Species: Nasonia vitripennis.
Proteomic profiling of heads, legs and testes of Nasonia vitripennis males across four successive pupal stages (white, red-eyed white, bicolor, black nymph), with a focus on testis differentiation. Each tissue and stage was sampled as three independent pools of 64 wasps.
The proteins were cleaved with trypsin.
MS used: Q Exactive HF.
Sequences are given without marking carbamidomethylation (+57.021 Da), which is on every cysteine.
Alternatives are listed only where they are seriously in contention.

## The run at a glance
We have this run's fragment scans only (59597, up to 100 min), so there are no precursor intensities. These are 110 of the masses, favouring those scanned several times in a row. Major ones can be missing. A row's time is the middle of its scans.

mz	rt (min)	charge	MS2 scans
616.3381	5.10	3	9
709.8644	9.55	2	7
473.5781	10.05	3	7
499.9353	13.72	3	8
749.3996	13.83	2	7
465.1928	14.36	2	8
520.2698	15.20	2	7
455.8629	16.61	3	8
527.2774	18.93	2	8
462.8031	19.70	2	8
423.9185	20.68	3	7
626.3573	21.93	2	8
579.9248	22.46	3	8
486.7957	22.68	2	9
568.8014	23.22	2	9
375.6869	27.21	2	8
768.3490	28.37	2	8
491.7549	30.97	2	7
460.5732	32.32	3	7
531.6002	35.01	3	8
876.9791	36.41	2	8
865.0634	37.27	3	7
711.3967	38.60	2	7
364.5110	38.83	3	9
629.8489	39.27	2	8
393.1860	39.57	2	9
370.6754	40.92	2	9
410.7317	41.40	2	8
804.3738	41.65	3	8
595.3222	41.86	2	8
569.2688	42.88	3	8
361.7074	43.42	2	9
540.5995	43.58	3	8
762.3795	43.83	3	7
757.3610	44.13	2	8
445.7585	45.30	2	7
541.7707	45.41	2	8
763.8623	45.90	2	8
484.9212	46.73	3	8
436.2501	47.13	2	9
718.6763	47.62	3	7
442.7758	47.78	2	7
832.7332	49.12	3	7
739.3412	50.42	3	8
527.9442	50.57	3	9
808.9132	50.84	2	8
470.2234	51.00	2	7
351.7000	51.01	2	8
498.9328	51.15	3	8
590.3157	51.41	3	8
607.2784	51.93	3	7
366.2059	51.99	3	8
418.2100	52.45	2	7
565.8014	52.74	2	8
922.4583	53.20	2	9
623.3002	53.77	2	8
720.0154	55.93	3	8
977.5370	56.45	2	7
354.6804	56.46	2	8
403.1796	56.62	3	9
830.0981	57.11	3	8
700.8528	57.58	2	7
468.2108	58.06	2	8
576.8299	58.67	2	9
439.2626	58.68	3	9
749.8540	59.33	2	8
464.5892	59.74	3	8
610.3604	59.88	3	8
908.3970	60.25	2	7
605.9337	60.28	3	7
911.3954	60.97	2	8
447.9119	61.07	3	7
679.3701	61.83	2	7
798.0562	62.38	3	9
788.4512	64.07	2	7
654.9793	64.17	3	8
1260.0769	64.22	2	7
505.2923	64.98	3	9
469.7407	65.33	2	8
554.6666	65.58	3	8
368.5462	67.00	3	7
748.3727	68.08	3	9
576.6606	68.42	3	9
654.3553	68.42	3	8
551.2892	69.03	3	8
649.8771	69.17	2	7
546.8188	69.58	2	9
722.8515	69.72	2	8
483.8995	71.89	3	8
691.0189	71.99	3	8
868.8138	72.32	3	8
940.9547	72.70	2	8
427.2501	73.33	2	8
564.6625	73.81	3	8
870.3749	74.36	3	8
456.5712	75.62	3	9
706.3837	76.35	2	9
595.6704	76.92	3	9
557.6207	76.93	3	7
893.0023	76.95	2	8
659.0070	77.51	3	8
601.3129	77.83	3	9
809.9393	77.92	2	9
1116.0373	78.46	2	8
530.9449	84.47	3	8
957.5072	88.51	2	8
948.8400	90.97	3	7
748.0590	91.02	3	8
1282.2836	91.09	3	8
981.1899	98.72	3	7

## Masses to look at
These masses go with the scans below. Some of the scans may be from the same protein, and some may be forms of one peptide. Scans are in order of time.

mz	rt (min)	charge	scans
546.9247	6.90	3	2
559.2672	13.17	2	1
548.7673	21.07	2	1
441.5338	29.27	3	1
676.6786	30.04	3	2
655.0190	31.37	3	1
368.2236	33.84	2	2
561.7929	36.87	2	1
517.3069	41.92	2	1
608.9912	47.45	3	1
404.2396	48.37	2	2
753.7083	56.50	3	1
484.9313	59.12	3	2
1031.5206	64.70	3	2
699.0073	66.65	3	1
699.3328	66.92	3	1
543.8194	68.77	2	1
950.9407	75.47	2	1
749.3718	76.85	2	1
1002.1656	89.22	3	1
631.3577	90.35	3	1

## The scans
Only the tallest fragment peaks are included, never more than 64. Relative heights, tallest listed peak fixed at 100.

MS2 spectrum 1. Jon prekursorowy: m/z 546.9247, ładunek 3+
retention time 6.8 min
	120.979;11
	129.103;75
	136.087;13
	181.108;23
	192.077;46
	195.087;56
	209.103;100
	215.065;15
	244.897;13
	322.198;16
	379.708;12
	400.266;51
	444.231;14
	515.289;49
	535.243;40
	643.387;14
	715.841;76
Best hit: AHGHFSDEDKDKPR (strong, 90%)
From: N-alpha-acetyltransferase 15, NatA auxiliary subunit (A0A7M7Q6R8)
Labelled peaks: 181.108 a2 | 195.087 internal HG | 209.103 b2 | 322.198 y5 2+ | 379.708 y6 2+ | 400.266 y3 | 444.231 y7 2+ | 515.289 y4 | 643.387 y5 | 715.841 y12 2+

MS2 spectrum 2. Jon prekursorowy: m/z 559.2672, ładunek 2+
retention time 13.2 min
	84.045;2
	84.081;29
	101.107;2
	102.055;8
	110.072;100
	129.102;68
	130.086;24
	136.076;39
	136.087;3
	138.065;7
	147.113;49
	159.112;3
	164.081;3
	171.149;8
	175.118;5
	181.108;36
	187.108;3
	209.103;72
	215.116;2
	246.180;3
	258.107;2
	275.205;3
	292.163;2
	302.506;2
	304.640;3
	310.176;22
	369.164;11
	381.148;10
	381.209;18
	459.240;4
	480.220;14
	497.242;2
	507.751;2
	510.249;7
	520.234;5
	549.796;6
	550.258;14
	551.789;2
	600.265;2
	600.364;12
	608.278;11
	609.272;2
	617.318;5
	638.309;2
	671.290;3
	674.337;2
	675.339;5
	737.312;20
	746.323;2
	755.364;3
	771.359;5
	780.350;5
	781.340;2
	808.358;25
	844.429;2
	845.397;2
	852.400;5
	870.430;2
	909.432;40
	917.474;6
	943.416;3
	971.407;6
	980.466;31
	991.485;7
Best hit: HAGDVQEAYK (very strong, 99%)
From: N-alpha-acetyltransferase 15, NatA auxiliary subunit (A0A7M7Q6R8)
Labelled peaks: 84.045 immonium E-H2O | 84.081 immonium K-NH3 | 101.107 immonium K | 102.055 immonium E | 110.072 immonium H | 129.102 y1-H2O | 130.086 y1-NH3 | 136.076 immonium Y | 147.113 y1 | 181.108 a2 | 209.103 b2 | 258.107 internal QE | 292.163 y2-H2O | 304.640 b6 2+ | 310.176 y2 | 369.164 b7 2+ | 381.148 b4 | 381.209 y3 | 480.220 b5 | 510.249 y4 | 550.258 precursor-H2O 2+ | 608.278 b6 | 638.309 y5 | 737.312 b7 | 808.358 b8 | 852.400 y7 | 909.432 y8 | 971.407 b9 | 980.466 y9

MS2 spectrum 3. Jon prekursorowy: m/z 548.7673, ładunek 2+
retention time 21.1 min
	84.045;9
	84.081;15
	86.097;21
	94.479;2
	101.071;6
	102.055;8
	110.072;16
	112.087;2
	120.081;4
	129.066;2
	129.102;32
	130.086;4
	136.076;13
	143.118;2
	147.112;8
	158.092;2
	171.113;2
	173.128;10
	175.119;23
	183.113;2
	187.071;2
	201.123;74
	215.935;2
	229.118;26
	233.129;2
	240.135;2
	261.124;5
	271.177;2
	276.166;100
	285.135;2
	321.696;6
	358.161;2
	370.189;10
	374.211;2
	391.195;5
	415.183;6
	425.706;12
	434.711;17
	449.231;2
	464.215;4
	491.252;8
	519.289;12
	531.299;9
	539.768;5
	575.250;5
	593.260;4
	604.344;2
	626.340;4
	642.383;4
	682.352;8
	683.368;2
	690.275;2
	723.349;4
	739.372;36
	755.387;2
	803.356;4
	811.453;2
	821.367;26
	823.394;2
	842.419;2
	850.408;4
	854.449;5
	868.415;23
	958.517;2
Best hit: DLEGYKDTR (very strong, 99%)
From: N-alpha-acetyltransferase 15, NatA auxiliary subunit (A0A7M7Q6R8)
Labelled peaks: 84.045 immonium E-H2O | 84.081 immonium K-NH3 | 86.097 immonium L/I | 102.055 immonium E | 112.087 immonium R-NH3 | 136.076 immonium Y | 158.092 y1-NH3 | 175.119 y1 | 187.071 internal EG | 201.123 a2 | 229.118 b2 | 276.166 y2 | 358.161 b3 | 370.189 y6 2+ | 391.195 y3 | 415.183 b4 | 425.706 y7-H2O 2+ | 434.711 y7 2+ | 464.215 internal GYKD | 491.252 y8 2+ | 519.289 y4 | 682.352 y5 | 739.372 y6 | 803.356 b7-H2O | 821.367 b7 | 850.408 y7-H2O | 868.415 y7

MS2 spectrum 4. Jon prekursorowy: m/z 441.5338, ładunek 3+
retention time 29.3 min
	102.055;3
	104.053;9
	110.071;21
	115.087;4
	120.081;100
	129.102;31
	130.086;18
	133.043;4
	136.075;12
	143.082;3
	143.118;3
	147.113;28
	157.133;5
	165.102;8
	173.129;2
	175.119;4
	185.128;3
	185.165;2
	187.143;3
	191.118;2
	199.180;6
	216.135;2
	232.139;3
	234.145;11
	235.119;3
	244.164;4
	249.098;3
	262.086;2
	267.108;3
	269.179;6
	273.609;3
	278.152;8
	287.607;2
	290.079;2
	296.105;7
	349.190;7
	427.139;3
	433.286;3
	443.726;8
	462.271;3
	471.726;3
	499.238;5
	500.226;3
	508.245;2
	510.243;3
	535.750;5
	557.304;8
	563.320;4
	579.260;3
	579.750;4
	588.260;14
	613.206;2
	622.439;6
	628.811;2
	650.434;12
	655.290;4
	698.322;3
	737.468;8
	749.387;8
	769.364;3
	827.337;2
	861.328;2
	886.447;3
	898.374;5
Best hit: FCEHGETLAMK (very strong, 99%)
From: N-alpha-acetyltransferase 15, NatA auxiliary subunit (A0A7M7Q6R8)
Labelled peaks: 102.055 immonium E | 104.053 immonium M | 110.071 immonium H | 120.081 immonium F | 129.102 y1-H2O | 130.086 y1-NH3 | 133.043 immonium C(cam) | 147.113 y1 | 157.133 internal LA-CO | 185.128 internal LA | 249.098 internal EH-H2O | 262.086 internal CE-CO | 267.108 internal EH | 278.152 y2 | 287.607 b4 2+ | 290.079 internal CE | 349.190 y3 | 427.139 internal CEH | 443.726 y8 2+ | 462.271 y4 | 499.238 y9-H2O 2+ | 508.245 y9 2+ | 563.320 y5 | 579.260 y10-H2O 2+ | 588.260 y10 2+ | 749.387 y7 | 861.328 b7 | 886.447 y8

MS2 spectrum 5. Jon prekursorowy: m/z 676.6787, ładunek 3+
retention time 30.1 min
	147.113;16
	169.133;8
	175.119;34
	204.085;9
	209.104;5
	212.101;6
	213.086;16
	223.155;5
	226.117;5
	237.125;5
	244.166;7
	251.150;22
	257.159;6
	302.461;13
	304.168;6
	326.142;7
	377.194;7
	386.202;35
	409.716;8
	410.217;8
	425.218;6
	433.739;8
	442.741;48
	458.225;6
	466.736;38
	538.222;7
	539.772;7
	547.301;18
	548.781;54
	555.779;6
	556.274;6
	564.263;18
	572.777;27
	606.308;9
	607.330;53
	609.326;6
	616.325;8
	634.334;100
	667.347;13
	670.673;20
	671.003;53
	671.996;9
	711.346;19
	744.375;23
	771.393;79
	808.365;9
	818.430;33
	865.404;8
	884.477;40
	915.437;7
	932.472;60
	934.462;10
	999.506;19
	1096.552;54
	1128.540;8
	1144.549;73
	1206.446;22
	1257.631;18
Best hit: AHRLEPNNPDLHSCLVR (very strong, 99%)
From: N-alpha-acetyltransferase 15, NatA auxiliary subunit (A0A7M7Q6R8)
Labelled peaks: 175.119 y1 | 209.104 b2 | 212.101 internal PN | 213.086 internal PD | 223.155 internal LH-CO | 251.150 internal LH | 257.159 y2-NH3 | 304.168 b5 2+ | 377.194 y6-H2O 2+ | 386.202 y6 2+ | 409.716 b7 2+ | 410.217 b7 2+ isotope | 433.739 y7-H2O 2+ | 442.741 y7 2+ | 458.225 b8-NH3 2+ | 466.736 b8 2+ | 538.222 internal PNNPD | 539.772 y9-H2O 2+ | 547.301 y4 | 548.781 y9 2+ | 564.263 b10-NH3 2+ | 572.777 b10 2+ | 607.330 b5 | 616.325 y5-H2O | 634.334 y5 | 670.673 precursor-H2O 3+ | 671.003 precursor-NH3 3+ | 711.346 y12 2+ | 771.393 y6 | 818.430 b7 | 884.477 y7 | 915.437 b8-NH3 | 932.472 b8 | 999.506 y8 | 1096.552 y9 | 1144.549 b10 | 1257.631 b11

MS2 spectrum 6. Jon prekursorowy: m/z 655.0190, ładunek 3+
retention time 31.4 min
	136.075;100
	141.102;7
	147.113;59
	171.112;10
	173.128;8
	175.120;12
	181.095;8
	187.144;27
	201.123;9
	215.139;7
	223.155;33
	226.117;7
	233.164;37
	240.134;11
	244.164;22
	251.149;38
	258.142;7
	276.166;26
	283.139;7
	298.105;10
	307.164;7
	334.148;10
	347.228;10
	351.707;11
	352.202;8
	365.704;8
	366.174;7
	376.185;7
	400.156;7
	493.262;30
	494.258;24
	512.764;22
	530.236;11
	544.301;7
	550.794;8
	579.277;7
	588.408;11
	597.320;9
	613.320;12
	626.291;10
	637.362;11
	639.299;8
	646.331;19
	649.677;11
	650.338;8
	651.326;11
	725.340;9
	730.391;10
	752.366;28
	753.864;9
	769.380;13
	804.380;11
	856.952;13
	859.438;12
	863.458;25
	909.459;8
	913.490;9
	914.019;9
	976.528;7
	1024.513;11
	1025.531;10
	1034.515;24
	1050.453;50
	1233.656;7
Best hit: HLDKHVEQICDKITVK (very strong, 99%)
From: N-alpha-acetyltransferase 15, NatA auxiliary subunit (A0A7M7Q6R8)
Labelled peaks: 147.113 y1 | 223.155 a2 | 251.149 b2 | 307.164 b5-H2O 2+ | 347.228 y3 | 365.704 b6 2+ | 366.174 b3 | 494.258 b8 2+ | 544.301 y9-NH3 2+ | 550.794 b9 2+ | 588.408 y5 | 613.320 b5-H2O | 730.391 b6 | 752.366 b12 2+ | 856.952 y14 2+ | 859.438 b7 | 863.458 y7 | 913.490 y15 2+ | 1233.656 y10

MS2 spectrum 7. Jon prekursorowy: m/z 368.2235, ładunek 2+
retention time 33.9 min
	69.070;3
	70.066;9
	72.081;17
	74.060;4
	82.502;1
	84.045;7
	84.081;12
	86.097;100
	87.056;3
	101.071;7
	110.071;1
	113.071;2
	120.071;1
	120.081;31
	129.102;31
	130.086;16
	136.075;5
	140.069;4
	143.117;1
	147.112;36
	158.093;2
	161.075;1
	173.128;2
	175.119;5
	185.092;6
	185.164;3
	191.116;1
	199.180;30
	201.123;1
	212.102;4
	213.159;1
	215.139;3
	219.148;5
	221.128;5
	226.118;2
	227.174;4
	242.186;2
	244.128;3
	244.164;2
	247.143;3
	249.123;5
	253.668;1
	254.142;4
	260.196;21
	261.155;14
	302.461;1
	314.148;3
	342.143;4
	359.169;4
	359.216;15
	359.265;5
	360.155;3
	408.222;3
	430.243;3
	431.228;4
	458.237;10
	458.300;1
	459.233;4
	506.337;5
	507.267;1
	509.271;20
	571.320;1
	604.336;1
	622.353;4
Best hit: unknown

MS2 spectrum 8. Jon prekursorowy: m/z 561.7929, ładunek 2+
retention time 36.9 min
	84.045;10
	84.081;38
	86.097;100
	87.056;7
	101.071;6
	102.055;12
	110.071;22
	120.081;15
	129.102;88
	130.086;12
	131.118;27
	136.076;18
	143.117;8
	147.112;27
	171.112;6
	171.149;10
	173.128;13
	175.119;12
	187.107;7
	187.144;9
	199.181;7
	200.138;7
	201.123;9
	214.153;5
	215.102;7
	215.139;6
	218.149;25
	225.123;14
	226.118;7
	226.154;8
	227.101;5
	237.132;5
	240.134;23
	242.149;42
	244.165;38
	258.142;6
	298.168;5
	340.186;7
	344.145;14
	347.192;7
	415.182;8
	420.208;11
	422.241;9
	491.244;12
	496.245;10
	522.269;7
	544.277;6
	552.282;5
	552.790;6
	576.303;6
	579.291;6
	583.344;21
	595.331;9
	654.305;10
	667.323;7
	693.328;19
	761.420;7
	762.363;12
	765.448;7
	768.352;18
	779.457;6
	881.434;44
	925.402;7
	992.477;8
Best hit: LQLNYASGEK (very strong, 99%)
From: N-alpha-acetyltransferase 15, NatA auxiliary subunit (A0A7M7Q6R8)
Labelled peaks: 84.045 immonium E-H2O | 84.081 immonium K-NH3 | 86.097 immonium L/I | 87.056 immonium N | 101.071 immonium Q | 102.055 immonium E | 129.102 y1-H2O | 130.086 y1-NH3 | 136.076 immonium Y | 147.112 y1 | 214.153 a2 | 225.123 b2-NH3 | 242.149 b2 | 258.142 y2-H2O | 420.208 y4 | 491.244 y5 | 496.245 y9-H2O 2+ | 552.790 precursor-H2O 2+ | 654.305 y6 | 768.352 y7 | 881.434 y8
Apparently also in the isolation window: HVGDLGNVEADSDGVAK, 3+, precursor 561.60. Ions: 218.149 y2 | 237.132 b2 | 522.269 b5 | 579.291 b6 | 693.328 b7 | 762.363 y8 | 992.477 b10

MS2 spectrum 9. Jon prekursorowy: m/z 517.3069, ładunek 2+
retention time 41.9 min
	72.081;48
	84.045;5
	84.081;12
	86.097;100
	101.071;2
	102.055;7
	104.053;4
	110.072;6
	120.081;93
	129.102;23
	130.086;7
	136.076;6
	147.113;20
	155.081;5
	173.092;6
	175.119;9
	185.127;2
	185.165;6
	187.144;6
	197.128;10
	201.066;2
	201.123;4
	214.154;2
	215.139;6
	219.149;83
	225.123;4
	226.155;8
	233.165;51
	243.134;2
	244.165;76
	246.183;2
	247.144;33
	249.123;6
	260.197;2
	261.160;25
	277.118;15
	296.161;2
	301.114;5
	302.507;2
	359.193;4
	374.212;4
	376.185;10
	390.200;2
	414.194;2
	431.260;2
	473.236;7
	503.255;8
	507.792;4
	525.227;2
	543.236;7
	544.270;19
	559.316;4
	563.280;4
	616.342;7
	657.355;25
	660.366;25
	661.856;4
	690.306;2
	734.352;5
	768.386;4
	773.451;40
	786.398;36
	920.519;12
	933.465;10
Best hit: IFITQQGVK (very strong, 99%)
From: MHD domain-containing protein (100114041, A0A7M7QWJ2)
Labelled peaks: 72.081 immonium V | 84.045 immonium Q-NH3 | 84.081 immonium K-NH3 | 86.097 immonium L/I | 101.071 immonium Q | 120.081 immonium F | 129.102 y1-H2O | 130.086 y1-NH3 | 147.113 y1 | 187.144 internal IT-CO | 197.128 internal IT-H2O | 215.139 internal IT | 233.165 a2 | 246.183 y2 | 261.160 b2 | 431.260 y4 | 559.316 y5 | 660.366 y6 | 773.451 y7 | 920.519 y8
Apparently also in the isolation window: VFELANDPK, 2+, precursor 516.77. Ions: 244.165 y2 | 247.144 b2 | 359.193 y3 | 376.185 b3 | 473.236 y4 | 544.270 y5 | 657.355 y6 | 786.398 y7 | 933.465 y8

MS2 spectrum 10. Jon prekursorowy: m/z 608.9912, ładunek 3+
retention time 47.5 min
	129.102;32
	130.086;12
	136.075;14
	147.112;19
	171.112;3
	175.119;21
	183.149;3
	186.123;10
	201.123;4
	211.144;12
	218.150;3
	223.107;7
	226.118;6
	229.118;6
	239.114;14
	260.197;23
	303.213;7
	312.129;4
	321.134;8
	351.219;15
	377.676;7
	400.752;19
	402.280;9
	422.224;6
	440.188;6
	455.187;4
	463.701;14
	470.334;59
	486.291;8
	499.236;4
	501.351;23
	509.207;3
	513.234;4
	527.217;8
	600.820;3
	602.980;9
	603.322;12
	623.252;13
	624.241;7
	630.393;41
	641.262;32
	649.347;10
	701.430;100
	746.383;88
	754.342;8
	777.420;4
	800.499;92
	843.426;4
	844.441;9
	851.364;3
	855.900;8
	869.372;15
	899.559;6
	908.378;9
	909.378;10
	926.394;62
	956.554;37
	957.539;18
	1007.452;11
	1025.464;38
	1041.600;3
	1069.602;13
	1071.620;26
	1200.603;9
Best hit: HTSNSNLDGVVAEVVKR (very strong, 99%)
From: N-alpha-acetyltransferase 15, NatA auxiliary subunit (A0A7M7Q6R8)
Labelled peaks: 171.112 internal VA | 175.119 y1 | 201.123 internal LD-CO | 229.118 internal LD | 239.114 b2 | 303.213 y2 | 312.129 b6-H2O 2+ | 321.134 b6 2+ | 351.219 y6 2+ | 377.676 b7 2+ | 400.752 y7 2+ | 402.280 y3 | 440.188 b4 | 455.187 b9-NH3 2+ | 463.701 b9 2+ | 501.351 y4 | 509.207 b5-H2O | 513.234 b10 2+ | 527.217 b5 | 602.980 precursor-H2O 3+ | 603.322 precursor-NH3 3+ | 623.252 b6-H2O | 624.241 b6-NH3 | 630.393 y5 | 641.262 b6 | 701.430 y6 | 754.342 b7 | 800.499 y7 | 844.441 y16 2+ | 851.364 b8-H2O | 869.372 b8 | 899.559 y8 | 908.378 b9-H2O | 909.378 b9-NH3 | 926.394 b9 | 1007.452 b10-H2O | 1025.464 b10 | 1071.620 y10

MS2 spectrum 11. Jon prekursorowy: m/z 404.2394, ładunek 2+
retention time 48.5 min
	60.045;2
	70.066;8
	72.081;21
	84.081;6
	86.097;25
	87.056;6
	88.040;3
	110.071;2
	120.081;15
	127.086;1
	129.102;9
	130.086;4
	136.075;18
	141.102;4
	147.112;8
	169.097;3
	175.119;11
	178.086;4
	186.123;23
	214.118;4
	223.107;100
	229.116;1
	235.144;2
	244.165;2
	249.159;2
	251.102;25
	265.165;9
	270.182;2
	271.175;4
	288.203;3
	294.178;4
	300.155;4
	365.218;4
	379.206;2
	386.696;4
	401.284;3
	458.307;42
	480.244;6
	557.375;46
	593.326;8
Best hit: SYVGLLR (very strong, 99%)
From: N-alpha-acetyltransferase 15, NatA auxiliary subunit (A0A7M7Q6R8)
Labelled peaks: 60.045 a1 | 72.081 immonium V | 86.097 immonium L/I | 136.075 immonium Y | 175.119 y1 | 223.107 a2 | 251.102 b2 | 270.182 internal VGL | 271.175 y2-NH3 | 288.203 y2 | 401.284 y3 | 458.307 y4 | 557.375 y5

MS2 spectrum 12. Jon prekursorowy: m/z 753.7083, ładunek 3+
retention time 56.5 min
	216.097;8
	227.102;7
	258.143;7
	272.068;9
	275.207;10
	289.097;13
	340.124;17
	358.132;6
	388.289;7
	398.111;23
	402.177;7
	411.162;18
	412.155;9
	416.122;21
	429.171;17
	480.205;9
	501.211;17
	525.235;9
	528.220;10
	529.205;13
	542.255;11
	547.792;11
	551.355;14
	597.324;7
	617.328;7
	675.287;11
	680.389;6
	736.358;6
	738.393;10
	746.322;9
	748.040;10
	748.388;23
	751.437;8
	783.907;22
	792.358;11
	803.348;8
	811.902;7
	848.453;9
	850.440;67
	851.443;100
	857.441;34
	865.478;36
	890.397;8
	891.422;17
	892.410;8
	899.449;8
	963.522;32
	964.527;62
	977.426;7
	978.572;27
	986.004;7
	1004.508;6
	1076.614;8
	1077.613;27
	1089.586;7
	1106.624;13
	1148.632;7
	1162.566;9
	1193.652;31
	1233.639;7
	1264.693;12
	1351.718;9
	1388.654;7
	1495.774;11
Best hit: QCSGIFAGSSASQLNAEYLKK (very strong, 99%)
From: N-alpha-acetyltransferase 15, NatA auxiliary subunit (A0A7M7Q6R8)
Labelled peaks: 216.097 internal SQ | 258.143 internal SGI | 272.068 b2-NH3 | 275.207 y2 | 289.097 b2 | 388.289 y3 | 416.122 b4-NH3 | 528.220 b5-H2O | 529.205 b5-NH3 | 551.355 y4 | 597.324 y10 2+ | 675.287 b6-H2O | 680.389 y5 | 746.322 b7-H2O | 748.040 precursor-NH3 3+ | 748.388 y14 2+ | 751.437 y6 | 783.907 y15 2+ | 803.348 b8-H2O | 848.453 y7-NH3 | 857.441 y16 2+ | 865.478 y7 | 890.397 b9-H2O | 977.426 b10-H2O | 978.572 y8 | 986.004 y19 2+ | 1089.586 y9-NH3 | 1106.624 y9 | 1193.652 y10 | 1264.693 y11 | 1351.718 y12 | 1495.774 y14

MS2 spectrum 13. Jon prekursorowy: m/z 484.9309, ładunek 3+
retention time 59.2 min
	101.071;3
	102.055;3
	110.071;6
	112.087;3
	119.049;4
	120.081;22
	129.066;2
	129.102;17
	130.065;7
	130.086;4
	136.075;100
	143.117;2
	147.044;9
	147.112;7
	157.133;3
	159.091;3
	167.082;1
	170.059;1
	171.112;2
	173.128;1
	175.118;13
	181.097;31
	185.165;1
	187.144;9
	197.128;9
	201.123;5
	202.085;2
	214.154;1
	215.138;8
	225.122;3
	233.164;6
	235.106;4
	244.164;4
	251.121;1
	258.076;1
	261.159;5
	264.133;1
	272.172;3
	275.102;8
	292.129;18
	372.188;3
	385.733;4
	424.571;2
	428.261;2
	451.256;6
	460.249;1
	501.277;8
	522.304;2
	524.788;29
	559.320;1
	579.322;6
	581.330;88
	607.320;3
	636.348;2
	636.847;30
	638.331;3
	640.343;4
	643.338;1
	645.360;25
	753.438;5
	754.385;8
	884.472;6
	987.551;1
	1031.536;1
Best hit: YQLFMLRPTQR (very strong, 99%)
From: N-alpha-acetyltransferase 15, NatA auxiliary subunit (A0A7M7Q6R8)
Labelled peaks: 101.071 immonium Q | 112.087 immonium R-NH3 | 120.081 immonium F | 136.075 immonium Y | 175.118 y1 | 233.164 internal LF-CO | 261.159 internal LF | 264.133 a2 | 275.102 b2-NH3 | 292.129 b2 | 385.733 y6 2+ | 451.256 y7 2+ | 501.277 y4 | 524.788 y8 2+ | 581.330 y9 2+ | 636.348 y10-H2O 2+ | 636.847 y10-NH3 2+ | 645.360 y10 2+ | 753.438 y6-NH3 | 884.472 y7-NH3

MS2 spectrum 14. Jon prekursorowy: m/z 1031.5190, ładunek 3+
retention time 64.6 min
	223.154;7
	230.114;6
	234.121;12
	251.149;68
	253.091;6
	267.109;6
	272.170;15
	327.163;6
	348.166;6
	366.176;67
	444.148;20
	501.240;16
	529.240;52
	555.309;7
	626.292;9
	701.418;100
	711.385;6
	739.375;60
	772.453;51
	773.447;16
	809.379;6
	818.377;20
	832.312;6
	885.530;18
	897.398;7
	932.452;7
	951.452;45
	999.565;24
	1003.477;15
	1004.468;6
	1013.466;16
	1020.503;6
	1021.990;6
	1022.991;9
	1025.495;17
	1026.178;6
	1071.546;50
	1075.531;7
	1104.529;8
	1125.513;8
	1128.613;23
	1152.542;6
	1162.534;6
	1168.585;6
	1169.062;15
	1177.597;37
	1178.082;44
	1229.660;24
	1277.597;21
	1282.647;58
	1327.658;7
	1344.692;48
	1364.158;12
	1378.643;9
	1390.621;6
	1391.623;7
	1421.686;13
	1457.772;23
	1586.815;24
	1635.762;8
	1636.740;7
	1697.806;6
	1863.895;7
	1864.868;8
Best hit: LHDYPLPDPTQTQEIDTENLAPSELKK (very strong, 99%)
From: N-alpha-acetyltransferase 15, NatA auxiliary subunit (A0A7M7Q6R8)
Labelled peaks: 223.154 a2 | 230.114 internal TQ | 251.149 b2 | 253.091 internal HD | 327.163 internal PTQ | 348.166 b3-H2O | 366.176 b3 | 501.240 a4 | 529.240 b4 | 555.309 internal PSELK | 626.292 b5 | 701.418 y6 | 739.375 b6 | 772.453 y7 | 809.379 b14-H2O 2+ | 818.377 b14 2+ | 885.530 y8 | 932.452 b16 2+ | 951.452 b8 | 999.565 y9 | 1071.546 y19 2+ | 1104.529 b19 2+ | 1128.613 y10 | 1152.542 b20-NH3 2+ | 1168.585 y21-H2O 2+ | 1169.062 y21-NH3 2+ | 1177.597 y21 2+ | 1229.660 y11 | 1277.597 b11 | 1282.647 y23 2+ | 1327.658 y12-NH3 | 1344.692 y12 | 1378.643 b12 | 1421.686 y25 2+ | 1457.772 y13 | 1586.815 y14 | 1635.762 b14 | 1863.895 b16

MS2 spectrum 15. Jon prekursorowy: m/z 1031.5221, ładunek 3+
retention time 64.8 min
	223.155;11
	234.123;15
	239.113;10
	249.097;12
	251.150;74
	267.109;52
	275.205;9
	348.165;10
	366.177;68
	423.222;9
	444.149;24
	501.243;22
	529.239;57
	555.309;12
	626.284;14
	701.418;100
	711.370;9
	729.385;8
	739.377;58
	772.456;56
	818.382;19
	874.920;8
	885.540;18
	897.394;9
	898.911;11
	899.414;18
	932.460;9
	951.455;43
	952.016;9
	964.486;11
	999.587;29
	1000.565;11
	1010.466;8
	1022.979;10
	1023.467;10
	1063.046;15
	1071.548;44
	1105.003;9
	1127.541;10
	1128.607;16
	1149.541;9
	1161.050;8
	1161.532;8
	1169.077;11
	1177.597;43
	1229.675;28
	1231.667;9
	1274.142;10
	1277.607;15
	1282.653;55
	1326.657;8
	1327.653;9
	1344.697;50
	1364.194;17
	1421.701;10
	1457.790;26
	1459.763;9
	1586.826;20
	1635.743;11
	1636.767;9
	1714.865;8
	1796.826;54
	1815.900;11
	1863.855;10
The same precursor as scan 14 and at about the same time. The peaks in common include scan 14's y11, y12, y13, y14, y19 2+, y21 2+, y23 2+ and y25 2+.
Best hit: LHDYPLPDPTQTQEIDTENLAPSELKK (very strong, 99%)
From: N-alpha-acetyltransferase 15, NatA auxiliary subunit (A0A7M7Q6R8)
Labelled peaks: 223.155 a2 | 251.150 b2 | 275.205 y2 | 348.165 b3-H2O | 366.177 b3 | 423.222 internal PLPD | 501.243 a4 | 529.239 b4 | 555.309 internal PSELK | 626.284 b5 | 701.418 y6 | 729.385 y13 2+ | 739.377 b6 | 772.456 y7 | 818.382 b14 2+ | 874.920 b15 2+ | 885.540 y8 | 932.460 b16 2+ | 951.455 b8 | 999.587 y9 | 1063.046 y19-NH3 2+ | 1071.548 y19 2+ | 1128.607 y10 | 1149.541 b10 | 1161.050 b20 2+ | 1169.077 y21-NH3 2+ | 1177.597 y21 2+ | 1229.675 y11 | 1274.142 y23-NH3 2+ | 1277.607 b11 | 1282.653 y23 2+ | 1327.653 y12-NH3 | 1344.697 y12 | 1364.194 y24 2+ | 1421.701 y25 2+ | 1457.790 y13 | 1586.826 y14 | 1635.743 b14 | 1714.865 y15 | 1815.900 y16 | 1863.855 b16

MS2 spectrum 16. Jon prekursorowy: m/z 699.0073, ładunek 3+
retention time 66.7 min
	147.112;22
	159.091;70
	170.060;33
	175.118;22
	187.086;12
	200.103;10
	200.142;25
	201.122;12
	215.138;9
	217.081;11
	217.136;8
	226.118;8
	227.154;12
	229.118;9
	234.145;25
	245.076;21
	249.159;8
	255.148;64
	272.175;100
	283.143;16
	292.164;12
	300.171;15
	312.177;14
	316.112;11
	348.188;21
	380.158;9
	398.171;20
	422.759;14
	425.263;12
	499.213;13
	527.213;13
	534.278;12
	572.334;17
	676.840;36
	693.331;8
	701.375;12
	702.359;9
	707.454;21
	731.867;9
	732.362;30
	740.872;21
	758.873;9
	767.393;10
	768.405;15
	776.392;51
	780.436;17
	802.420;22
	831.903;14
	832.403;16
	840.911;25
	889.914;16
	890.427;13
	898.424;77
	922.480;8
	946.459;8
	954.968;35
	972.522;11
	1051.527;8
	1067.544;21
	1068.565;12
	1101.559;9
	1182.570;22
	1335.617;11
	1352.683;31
Best hit: WLDEAQGLDTADRYINSK (very strong, 99%)
From: N-alpha-acetyltransferase 15, NatA auxiliary subunit (A0A7M7Q6R8)
Labelled peaks: 147.112 y1 | 159.091 immonium W | 200.103 internal AQ | 201.122 internal LD-CO | 217.081 internal DT | 229.118 internal LD | 234.145 y2 | 245.076 internal DE | 272.175 a2 | 300.171 b2 | 316.112 internal DEA | 348.188 y3 | 534.278 y9 2+ | 676.840 y12 2+ | 693.331 precursor-NH3 3+ | 731.867 y13-H2O 2+ | 732.362 y13-NH3 2+ | 740.872 y13 2+ | 767.393 y14-H2O 2+ | 776.392 y14 2+ | 780.436 y6 | 831.903 y15-H2O 2+ | 832.403 y15-NH3 2+ | 840.911 y15 2+ | 889.914 y16-NH3 2+ | 898.424 y16 2+ | 946.459 y17-NH3 2+ | 954.968 y17 2+ | 1067.544 y9 | 1182.570 y10 | 1352.683 y12

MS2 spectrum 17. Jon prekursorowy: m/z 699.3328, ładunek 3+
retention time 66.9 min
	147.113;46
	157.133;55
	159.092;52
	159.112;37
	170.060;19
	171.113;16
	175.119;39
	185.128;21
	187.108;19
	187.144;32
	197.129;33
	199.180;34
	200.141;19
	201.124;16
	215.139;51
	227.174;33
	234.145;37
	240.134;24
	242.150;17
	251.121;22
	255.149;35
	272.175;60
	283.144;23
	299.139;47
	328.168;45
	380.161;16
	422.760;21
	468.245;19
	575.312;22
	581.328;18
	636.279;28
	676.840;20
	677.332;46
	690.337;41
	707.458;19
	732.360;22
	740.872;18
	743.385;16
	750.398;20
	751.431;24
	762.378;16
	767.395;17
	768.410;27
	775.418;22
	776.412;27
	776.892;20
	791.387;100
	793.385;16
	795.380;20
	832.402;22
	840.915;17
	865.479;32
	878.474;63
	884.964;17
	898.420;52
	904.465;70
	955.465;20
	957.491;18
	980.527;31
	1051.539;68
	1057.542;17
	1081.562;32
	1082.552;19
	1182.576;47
Best hit: WLDEAQGLDTADRYINSK as its M+1 isotope (moderate, 65%)
From: N-alpha-acetyltransferase 15, NatA auxiliary subunit (A0A7M7Q6R8), if the peptide is right
Labelled peaks: 147.113 y1 | 159.092 immonium W | 234.145 y2 | 272.175 a2 | 676.840 y12 2+ | 732.360 y13-NH3 2+ | 740.872 y13 2+ | 767.395 y14-H2O 2+ | 832.402 y15-NH3 2+ | 840.915 y15 2+ | 898.420 y16 2+ | 1182.576 y10

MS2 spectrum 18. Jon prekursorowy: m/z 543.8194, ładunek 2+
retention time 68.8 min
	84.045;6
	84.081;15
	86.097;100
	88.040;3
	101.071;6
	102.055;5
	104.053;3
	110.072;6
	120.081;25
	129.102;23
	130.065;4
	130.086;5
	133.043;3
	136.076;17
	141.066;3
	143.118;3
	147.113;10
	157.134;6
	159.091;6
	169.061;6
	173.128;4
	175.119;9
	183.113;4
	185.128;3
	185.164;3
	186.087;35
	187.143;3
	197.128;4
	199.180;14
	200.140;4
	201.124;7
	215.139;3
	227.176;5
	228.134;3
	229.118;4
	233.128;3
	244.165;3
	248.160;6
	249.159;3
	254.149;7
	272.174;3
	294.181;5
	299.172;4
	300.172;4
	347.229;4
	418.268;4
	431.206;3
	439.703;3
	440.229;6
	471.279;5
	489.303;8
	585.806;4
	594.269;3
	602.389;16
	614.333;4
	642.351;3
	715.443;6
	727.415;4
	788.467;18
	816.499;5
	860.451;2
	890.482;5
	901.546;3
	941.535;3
Best hit: ANIWLAAVTK (very strong, 99%)
From: MHD domain-containing protein (100114041, A0A7M7QWJ2)
Labelled peaks: 84.081 immonium K-NH3 | 86.097 immonium L/I | 129.102 y1-H2O | 130.086 y1-NH3 | 147.113 y1 | 157.134 internal LA-CO | 159.091 immonium W | 169.061 b2-NH3 | 173.128 internal VT-CO | 183.113 internal VT-H2O | 185.128 internal LA | 186.087 b2 | 200.140 internal NI-CO | 201.124 internal VT | 228.134 internal NI | 248.160 y2 | 272.174 internal IW-CO | 299.172 b3 | 300.172 internal IW | 347.229 y3 | 418.268 y4 | 489.303 y5 | 602.389 y6 | 788.467 y7 | 901.546 y8

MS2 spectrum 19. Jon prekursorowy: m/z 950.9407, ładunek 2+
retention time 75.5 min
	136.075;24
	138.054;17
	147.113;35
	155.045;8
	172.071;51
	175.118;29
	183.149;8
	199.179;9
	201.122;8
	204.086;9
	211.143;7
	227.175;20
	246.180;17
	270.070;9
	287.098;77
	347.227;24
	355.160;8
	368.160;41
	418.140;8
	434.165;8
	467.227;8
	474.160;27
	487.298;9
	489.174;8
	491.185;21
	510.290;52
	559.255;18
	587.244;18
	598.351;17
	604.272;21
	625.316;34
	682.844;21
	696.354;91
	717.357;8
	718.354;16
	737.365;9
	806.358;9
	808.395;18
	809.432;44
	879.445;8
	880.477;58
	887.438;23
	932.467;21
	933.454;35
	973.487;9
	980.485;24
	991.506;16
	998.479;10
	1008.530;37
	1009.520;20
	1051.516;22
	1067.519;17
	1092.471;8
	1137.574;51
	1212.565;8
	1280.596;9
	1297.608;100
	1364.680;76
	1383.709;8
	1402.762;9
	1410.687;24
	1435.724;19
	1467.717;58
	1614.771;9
Best hit: NGDFGLCEQAIADYTVK (very strong, 99%)
From: N-alpha-acetyltransferase 15, NatA auxiliary subunit (A0A7M7Q6R8)
Labelled peaks: 136.075 immonium Y | 147.113 y1 | 155.045 b2-NH3 | 172.071 b2 | 201.122 internal TV | 246.180 y2 | 270.070 b3-NH3 | 287.098 b3 | 347.227 y3 | 418.140 internal CEQ | 434.165 b4 | 474.160 b5-NH3 | 489.174 internal CEQA | 491.185 b5 | 510.290 y4 | 587.244 b6-NH3 | 604.272 b6 | 625.316 y5 | 696.354 y6 | 809.432 y7 | 880.477 y8 | 991.506 y9-NH3 | 1008.530 y9 | 1137.574 y10 | 1297.608 y11 | 1410.687 y12 | 1467.717 y13 | 1614.771 y14

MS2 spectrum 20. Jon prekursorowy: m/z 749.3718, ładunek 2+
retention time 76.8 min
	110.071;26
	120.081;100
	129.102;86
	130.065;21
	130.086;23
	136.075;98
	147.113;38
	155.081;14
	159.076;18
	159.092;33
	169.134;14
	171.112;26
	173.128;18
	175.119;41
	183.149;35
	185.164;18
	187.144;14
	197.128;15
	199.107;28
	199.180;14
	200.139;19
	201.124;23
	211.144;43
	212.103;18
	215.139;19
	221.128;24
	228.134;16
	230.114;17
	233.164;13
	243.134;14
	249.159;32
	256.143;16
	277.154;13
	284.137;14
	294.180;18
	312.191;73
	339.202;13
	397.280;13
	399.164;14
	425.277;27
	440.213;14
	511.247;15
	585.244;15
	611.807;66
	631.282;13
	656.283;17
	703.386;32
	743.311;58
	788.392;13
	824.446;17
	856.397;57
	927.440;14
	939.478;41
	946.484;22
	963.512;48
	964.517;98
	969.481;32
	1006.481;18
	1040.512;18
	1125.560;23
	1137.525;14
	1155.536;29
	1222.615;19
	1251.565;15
Best hit: AGTLDALLSASYCR (very strong, 99%)
From: Protein furry (A0A7M7HDD2)
Labelled peaks: 136.075 immonium Y | 175.119 y1 | 212.103 b3-H2O | 230.114 b3 | 440.213 b5-H2O | 511.247 b6-H2O | 585.244 y4 | 656.283 y5 | 743.311 y6 | 824.446 b9-H2O | 856.397 y7 | 969.481 y8 | 1040.512 y9 | 1137.525 y10-H2O | 1155.536 y10

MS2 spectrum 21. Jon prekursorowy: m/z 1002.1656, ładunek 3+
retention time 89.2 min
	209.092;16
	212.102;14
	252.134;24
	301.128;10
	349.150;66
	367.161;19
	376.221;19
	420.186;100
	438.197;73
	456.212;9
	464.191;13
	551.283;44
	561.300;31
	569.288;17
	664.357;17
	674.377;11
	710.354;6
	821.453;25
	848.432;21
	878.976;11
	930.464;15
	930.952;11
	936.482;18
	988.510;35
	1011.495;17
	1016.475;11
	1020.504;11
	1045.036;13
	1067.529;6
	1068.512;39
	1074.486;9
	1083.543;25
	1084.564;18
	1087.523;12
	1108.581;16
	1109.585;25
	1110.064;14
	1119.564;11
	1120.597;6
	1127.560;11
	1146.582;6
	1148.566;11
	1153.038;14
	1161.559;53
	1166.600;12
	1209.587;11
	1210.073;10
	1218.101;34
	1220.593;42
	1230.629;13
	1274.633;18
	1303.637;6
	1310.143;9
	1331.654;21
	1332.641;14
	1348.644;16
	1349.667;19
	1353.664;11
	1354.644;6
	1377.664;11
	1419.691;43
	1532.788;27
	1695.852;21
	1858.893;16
Best hit: EPASALLWNYYYLAQHFDFLGQTQK as its M+1 isotope (very strong, 99%)
From: N-alpha-acetyltransferase 15, NatA auxiliary subunit (A0A7M7Q6R8)
Labelled peaks: 209.092 b2-H2O | 301.128 internal WN | 367.161 b4-H2O | 376.221 y3 | 438.197 b5-H2O | 456.212 b5 | 464.191 internal WNY | 551.283 b6-H2O | 561.300 y5 | 569.288 b6 | 664.357 b7-H2O | 674.377 y6 | 710.354 y12 2+ | 821.453 y7 | 848.432 y14 2+ | 936.482 y8 | 1011.495 y16 2+ | 1068.512 y17 2+ | 1083.543 y9 | 1127.560 b10-H2O | 1153.038 y18-NH3 2+ | 1161.559 y18 2+ | 1209.587 y19-NH3 2+ | 1218.101 y19 2+ | 1220.593 y10 | 1274.633 y20 2+ | 1310.143 y21 2+ | 1331.654 y11-NH3 | 1348.644 y11 | 1353.664 y22 2+ | 1419.691 y12 | 1532.788 y13 | 1695.852 y14 | 1858.893 y15

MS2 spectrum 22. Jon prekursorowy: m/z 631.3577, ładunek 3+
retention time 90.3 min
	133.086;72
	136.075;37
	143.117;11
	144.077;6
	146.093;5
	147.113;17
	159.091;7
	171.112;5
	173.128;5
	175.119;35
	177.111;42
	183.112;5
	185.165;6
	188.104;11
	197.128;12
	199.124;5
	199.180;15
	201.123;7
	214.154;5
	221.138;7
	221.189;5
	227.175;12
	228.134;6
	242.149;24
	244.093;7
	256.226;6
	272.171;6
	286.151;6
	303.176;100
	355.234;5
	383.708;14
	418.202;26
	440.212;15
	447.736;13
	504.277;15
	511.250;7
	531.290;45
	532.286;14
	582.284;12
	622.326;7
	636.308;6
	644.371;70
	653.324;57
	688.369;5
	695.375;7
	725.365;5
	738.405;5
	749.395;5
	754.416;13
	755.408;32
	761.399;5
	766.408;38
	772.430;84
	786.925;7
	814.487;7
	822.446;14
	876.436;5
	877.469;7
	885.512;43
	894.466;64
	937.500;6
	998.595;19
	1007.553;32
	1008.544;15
Best hit: APVQDAALQLLQLLDQR (very strong, 99%)
From: Protein furry (A0A7M7HDD2)
Labelled peaks: 175.119 y1 | 197.128 internal PV | 199.180 internal LL-CO | 214.154 internal LQ-CO | 227.175 internal LL | 228.134 internal VQ | 242.149 internal LQ | 244.093 internal QD | 286.151 y2-NH3 | 303.176 y2 | 355.234 internal LQL | 418.202 y3 | 440.212 internal PVQD | 511.250 b5 | 531.290 y4 | 582.284 b6 | 644.371 y5 | 653.324 b7 | 754.416 y6-H2O | 755.408 y6-NH3 | 766.408 b8 | 772.430 y6 | 885.512 y7 | 894.466 b9 | 998.595 y8 | 1007.553 b10

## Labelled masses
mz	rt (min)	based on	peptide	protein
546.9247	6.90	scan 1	AHGHFSDEDKDKPR	N-alpha-acetyltransferase 15, NatA auxiliary subunit (A0A7M7Q6R8)
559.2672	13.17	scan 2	HAGDVQEAYK	N-alpha-acetyltransferase 15, NatA auxiliary subunit (A0A7M7Q6R8)
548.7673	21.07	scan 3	DLEGYKDTR	N-alpha-acetyltransferase 15, NatA auxiliary subunit (A0A7M7Q6R8)
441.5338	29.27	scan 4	FCEHGETLAMK	N-alpha-acetyltransferase 15, NatA auxiliary subunit (A0A7M7Q6R8)
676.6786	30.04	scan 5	AHRLEPNNPDLHSCLVR	N-alpha-acetyltransferase 15, NatA auxiliary subunit (A0A7M7Q6R8)
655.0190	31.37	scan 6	HLDKHVEQICDKITVK	N-alpha-acetyltransferase 15, NatA auxiliary subunit (A0A7M7Q6R8)
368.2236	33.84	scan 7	unknown	-
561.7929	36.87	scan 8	LQLNYASGEK	N-alpha-acetyltransferase 15, NatA auxiliary subunit (A0A7M7Q6R8)
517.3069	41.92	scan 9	IFITQQGVK	MHD domain-containing protein (A0A7M7QWJ2)
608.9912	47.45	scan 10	HTSNSNLDGVVAEVVKR	N-alpha-acetyltransferase 15, NatA auxiliary subunit (A0A7M7Q6R8)
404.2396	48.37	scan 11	SYVGLLR	N-alpha-acetyltransferase 15, NatA auxiliary subunit (A0A7M7Q6R8)
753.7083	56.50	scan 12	QCSGIFAGSSASQLNAEYLKK	N-alpha-acetyltransferase 15, NatA auxiliary subunit (A0A7M7Q6R8)
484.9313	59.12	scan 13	YQLFMLRPTQR	N-alpha-acetyltransferase 15, NatA auxiliary subunit (A0A7M7Q6R8)
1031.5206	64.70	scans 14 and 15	LHDYPLPDPTQTQEIDTENLAPSELKK	N-alpha-acetyltransferase 15, NatA auxiliary subunit (A0A7M7Q6R8)
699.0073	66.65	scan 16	WLDEAQGLDTADRYINSK	N-alpha-acetyltransferase 15, NatA auxiliary subunit (A0A7M7Q6R8)
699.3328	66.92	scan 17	WLDEAQGLDTADRYINSK as its M+1 isotope (uncertain)	N-alpha-acetyltransferase 15, NatA auxiliary subunit (A0A7M7Q6R8), if the peptide is right
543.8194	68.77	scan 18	ANIWLAAVTK	MHD domain-containing protein (A0A7M7QWJ2)
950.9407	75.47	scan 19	NGDFGLCEQAIADYTVK	N-alpha-acetyltransferase 15, NatA auxiliary subunit (A0A7M7Q6R8)
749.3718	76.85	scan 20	AGTLDALLSASYCR	Protein furry (A0A7M7HDD2)
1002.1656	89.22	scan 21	EPASALLWNYYYLAQHFDFLGQTQK as its M+1 isotope	N-alpha-acetyltransferase 15, NatA auxiliary subunit (A0A7M7Q6R8)
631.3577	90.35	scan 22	APVQDAALQLLQLLDQR	Protein furry (A0A7M7HDD2)

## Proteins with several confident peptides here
- Scans 1, 2, 3, 4, 5, 6, 8, 10, 11, 12, 13, 14, 15, 16, 19 and 21: 15 peptides of N-alpha-acetyltransferase 15, NatA auxiliary subunit (A0A7M7Q6R8). These scans cover residues 43-53, 130-149, 210-225, 294-303, 353-391, 419-446, 536-542, 567-593, 697-713, 717-754 and 808-824 of its 867 residues. Scan 17 may belong here too.
- Scans 9 and 18: 2 peptides of MHD domain-containing protein (100114041, A0A7M7QWJ2). These scans cover residues 61-70 and 131-139 of its 443 residues.
- Scans 20 and 22: 2 peptides of Protein furry (A0A7M7HDD2). These scans cover residues 1413-1429 and 1506-1519 of its 3316 residues.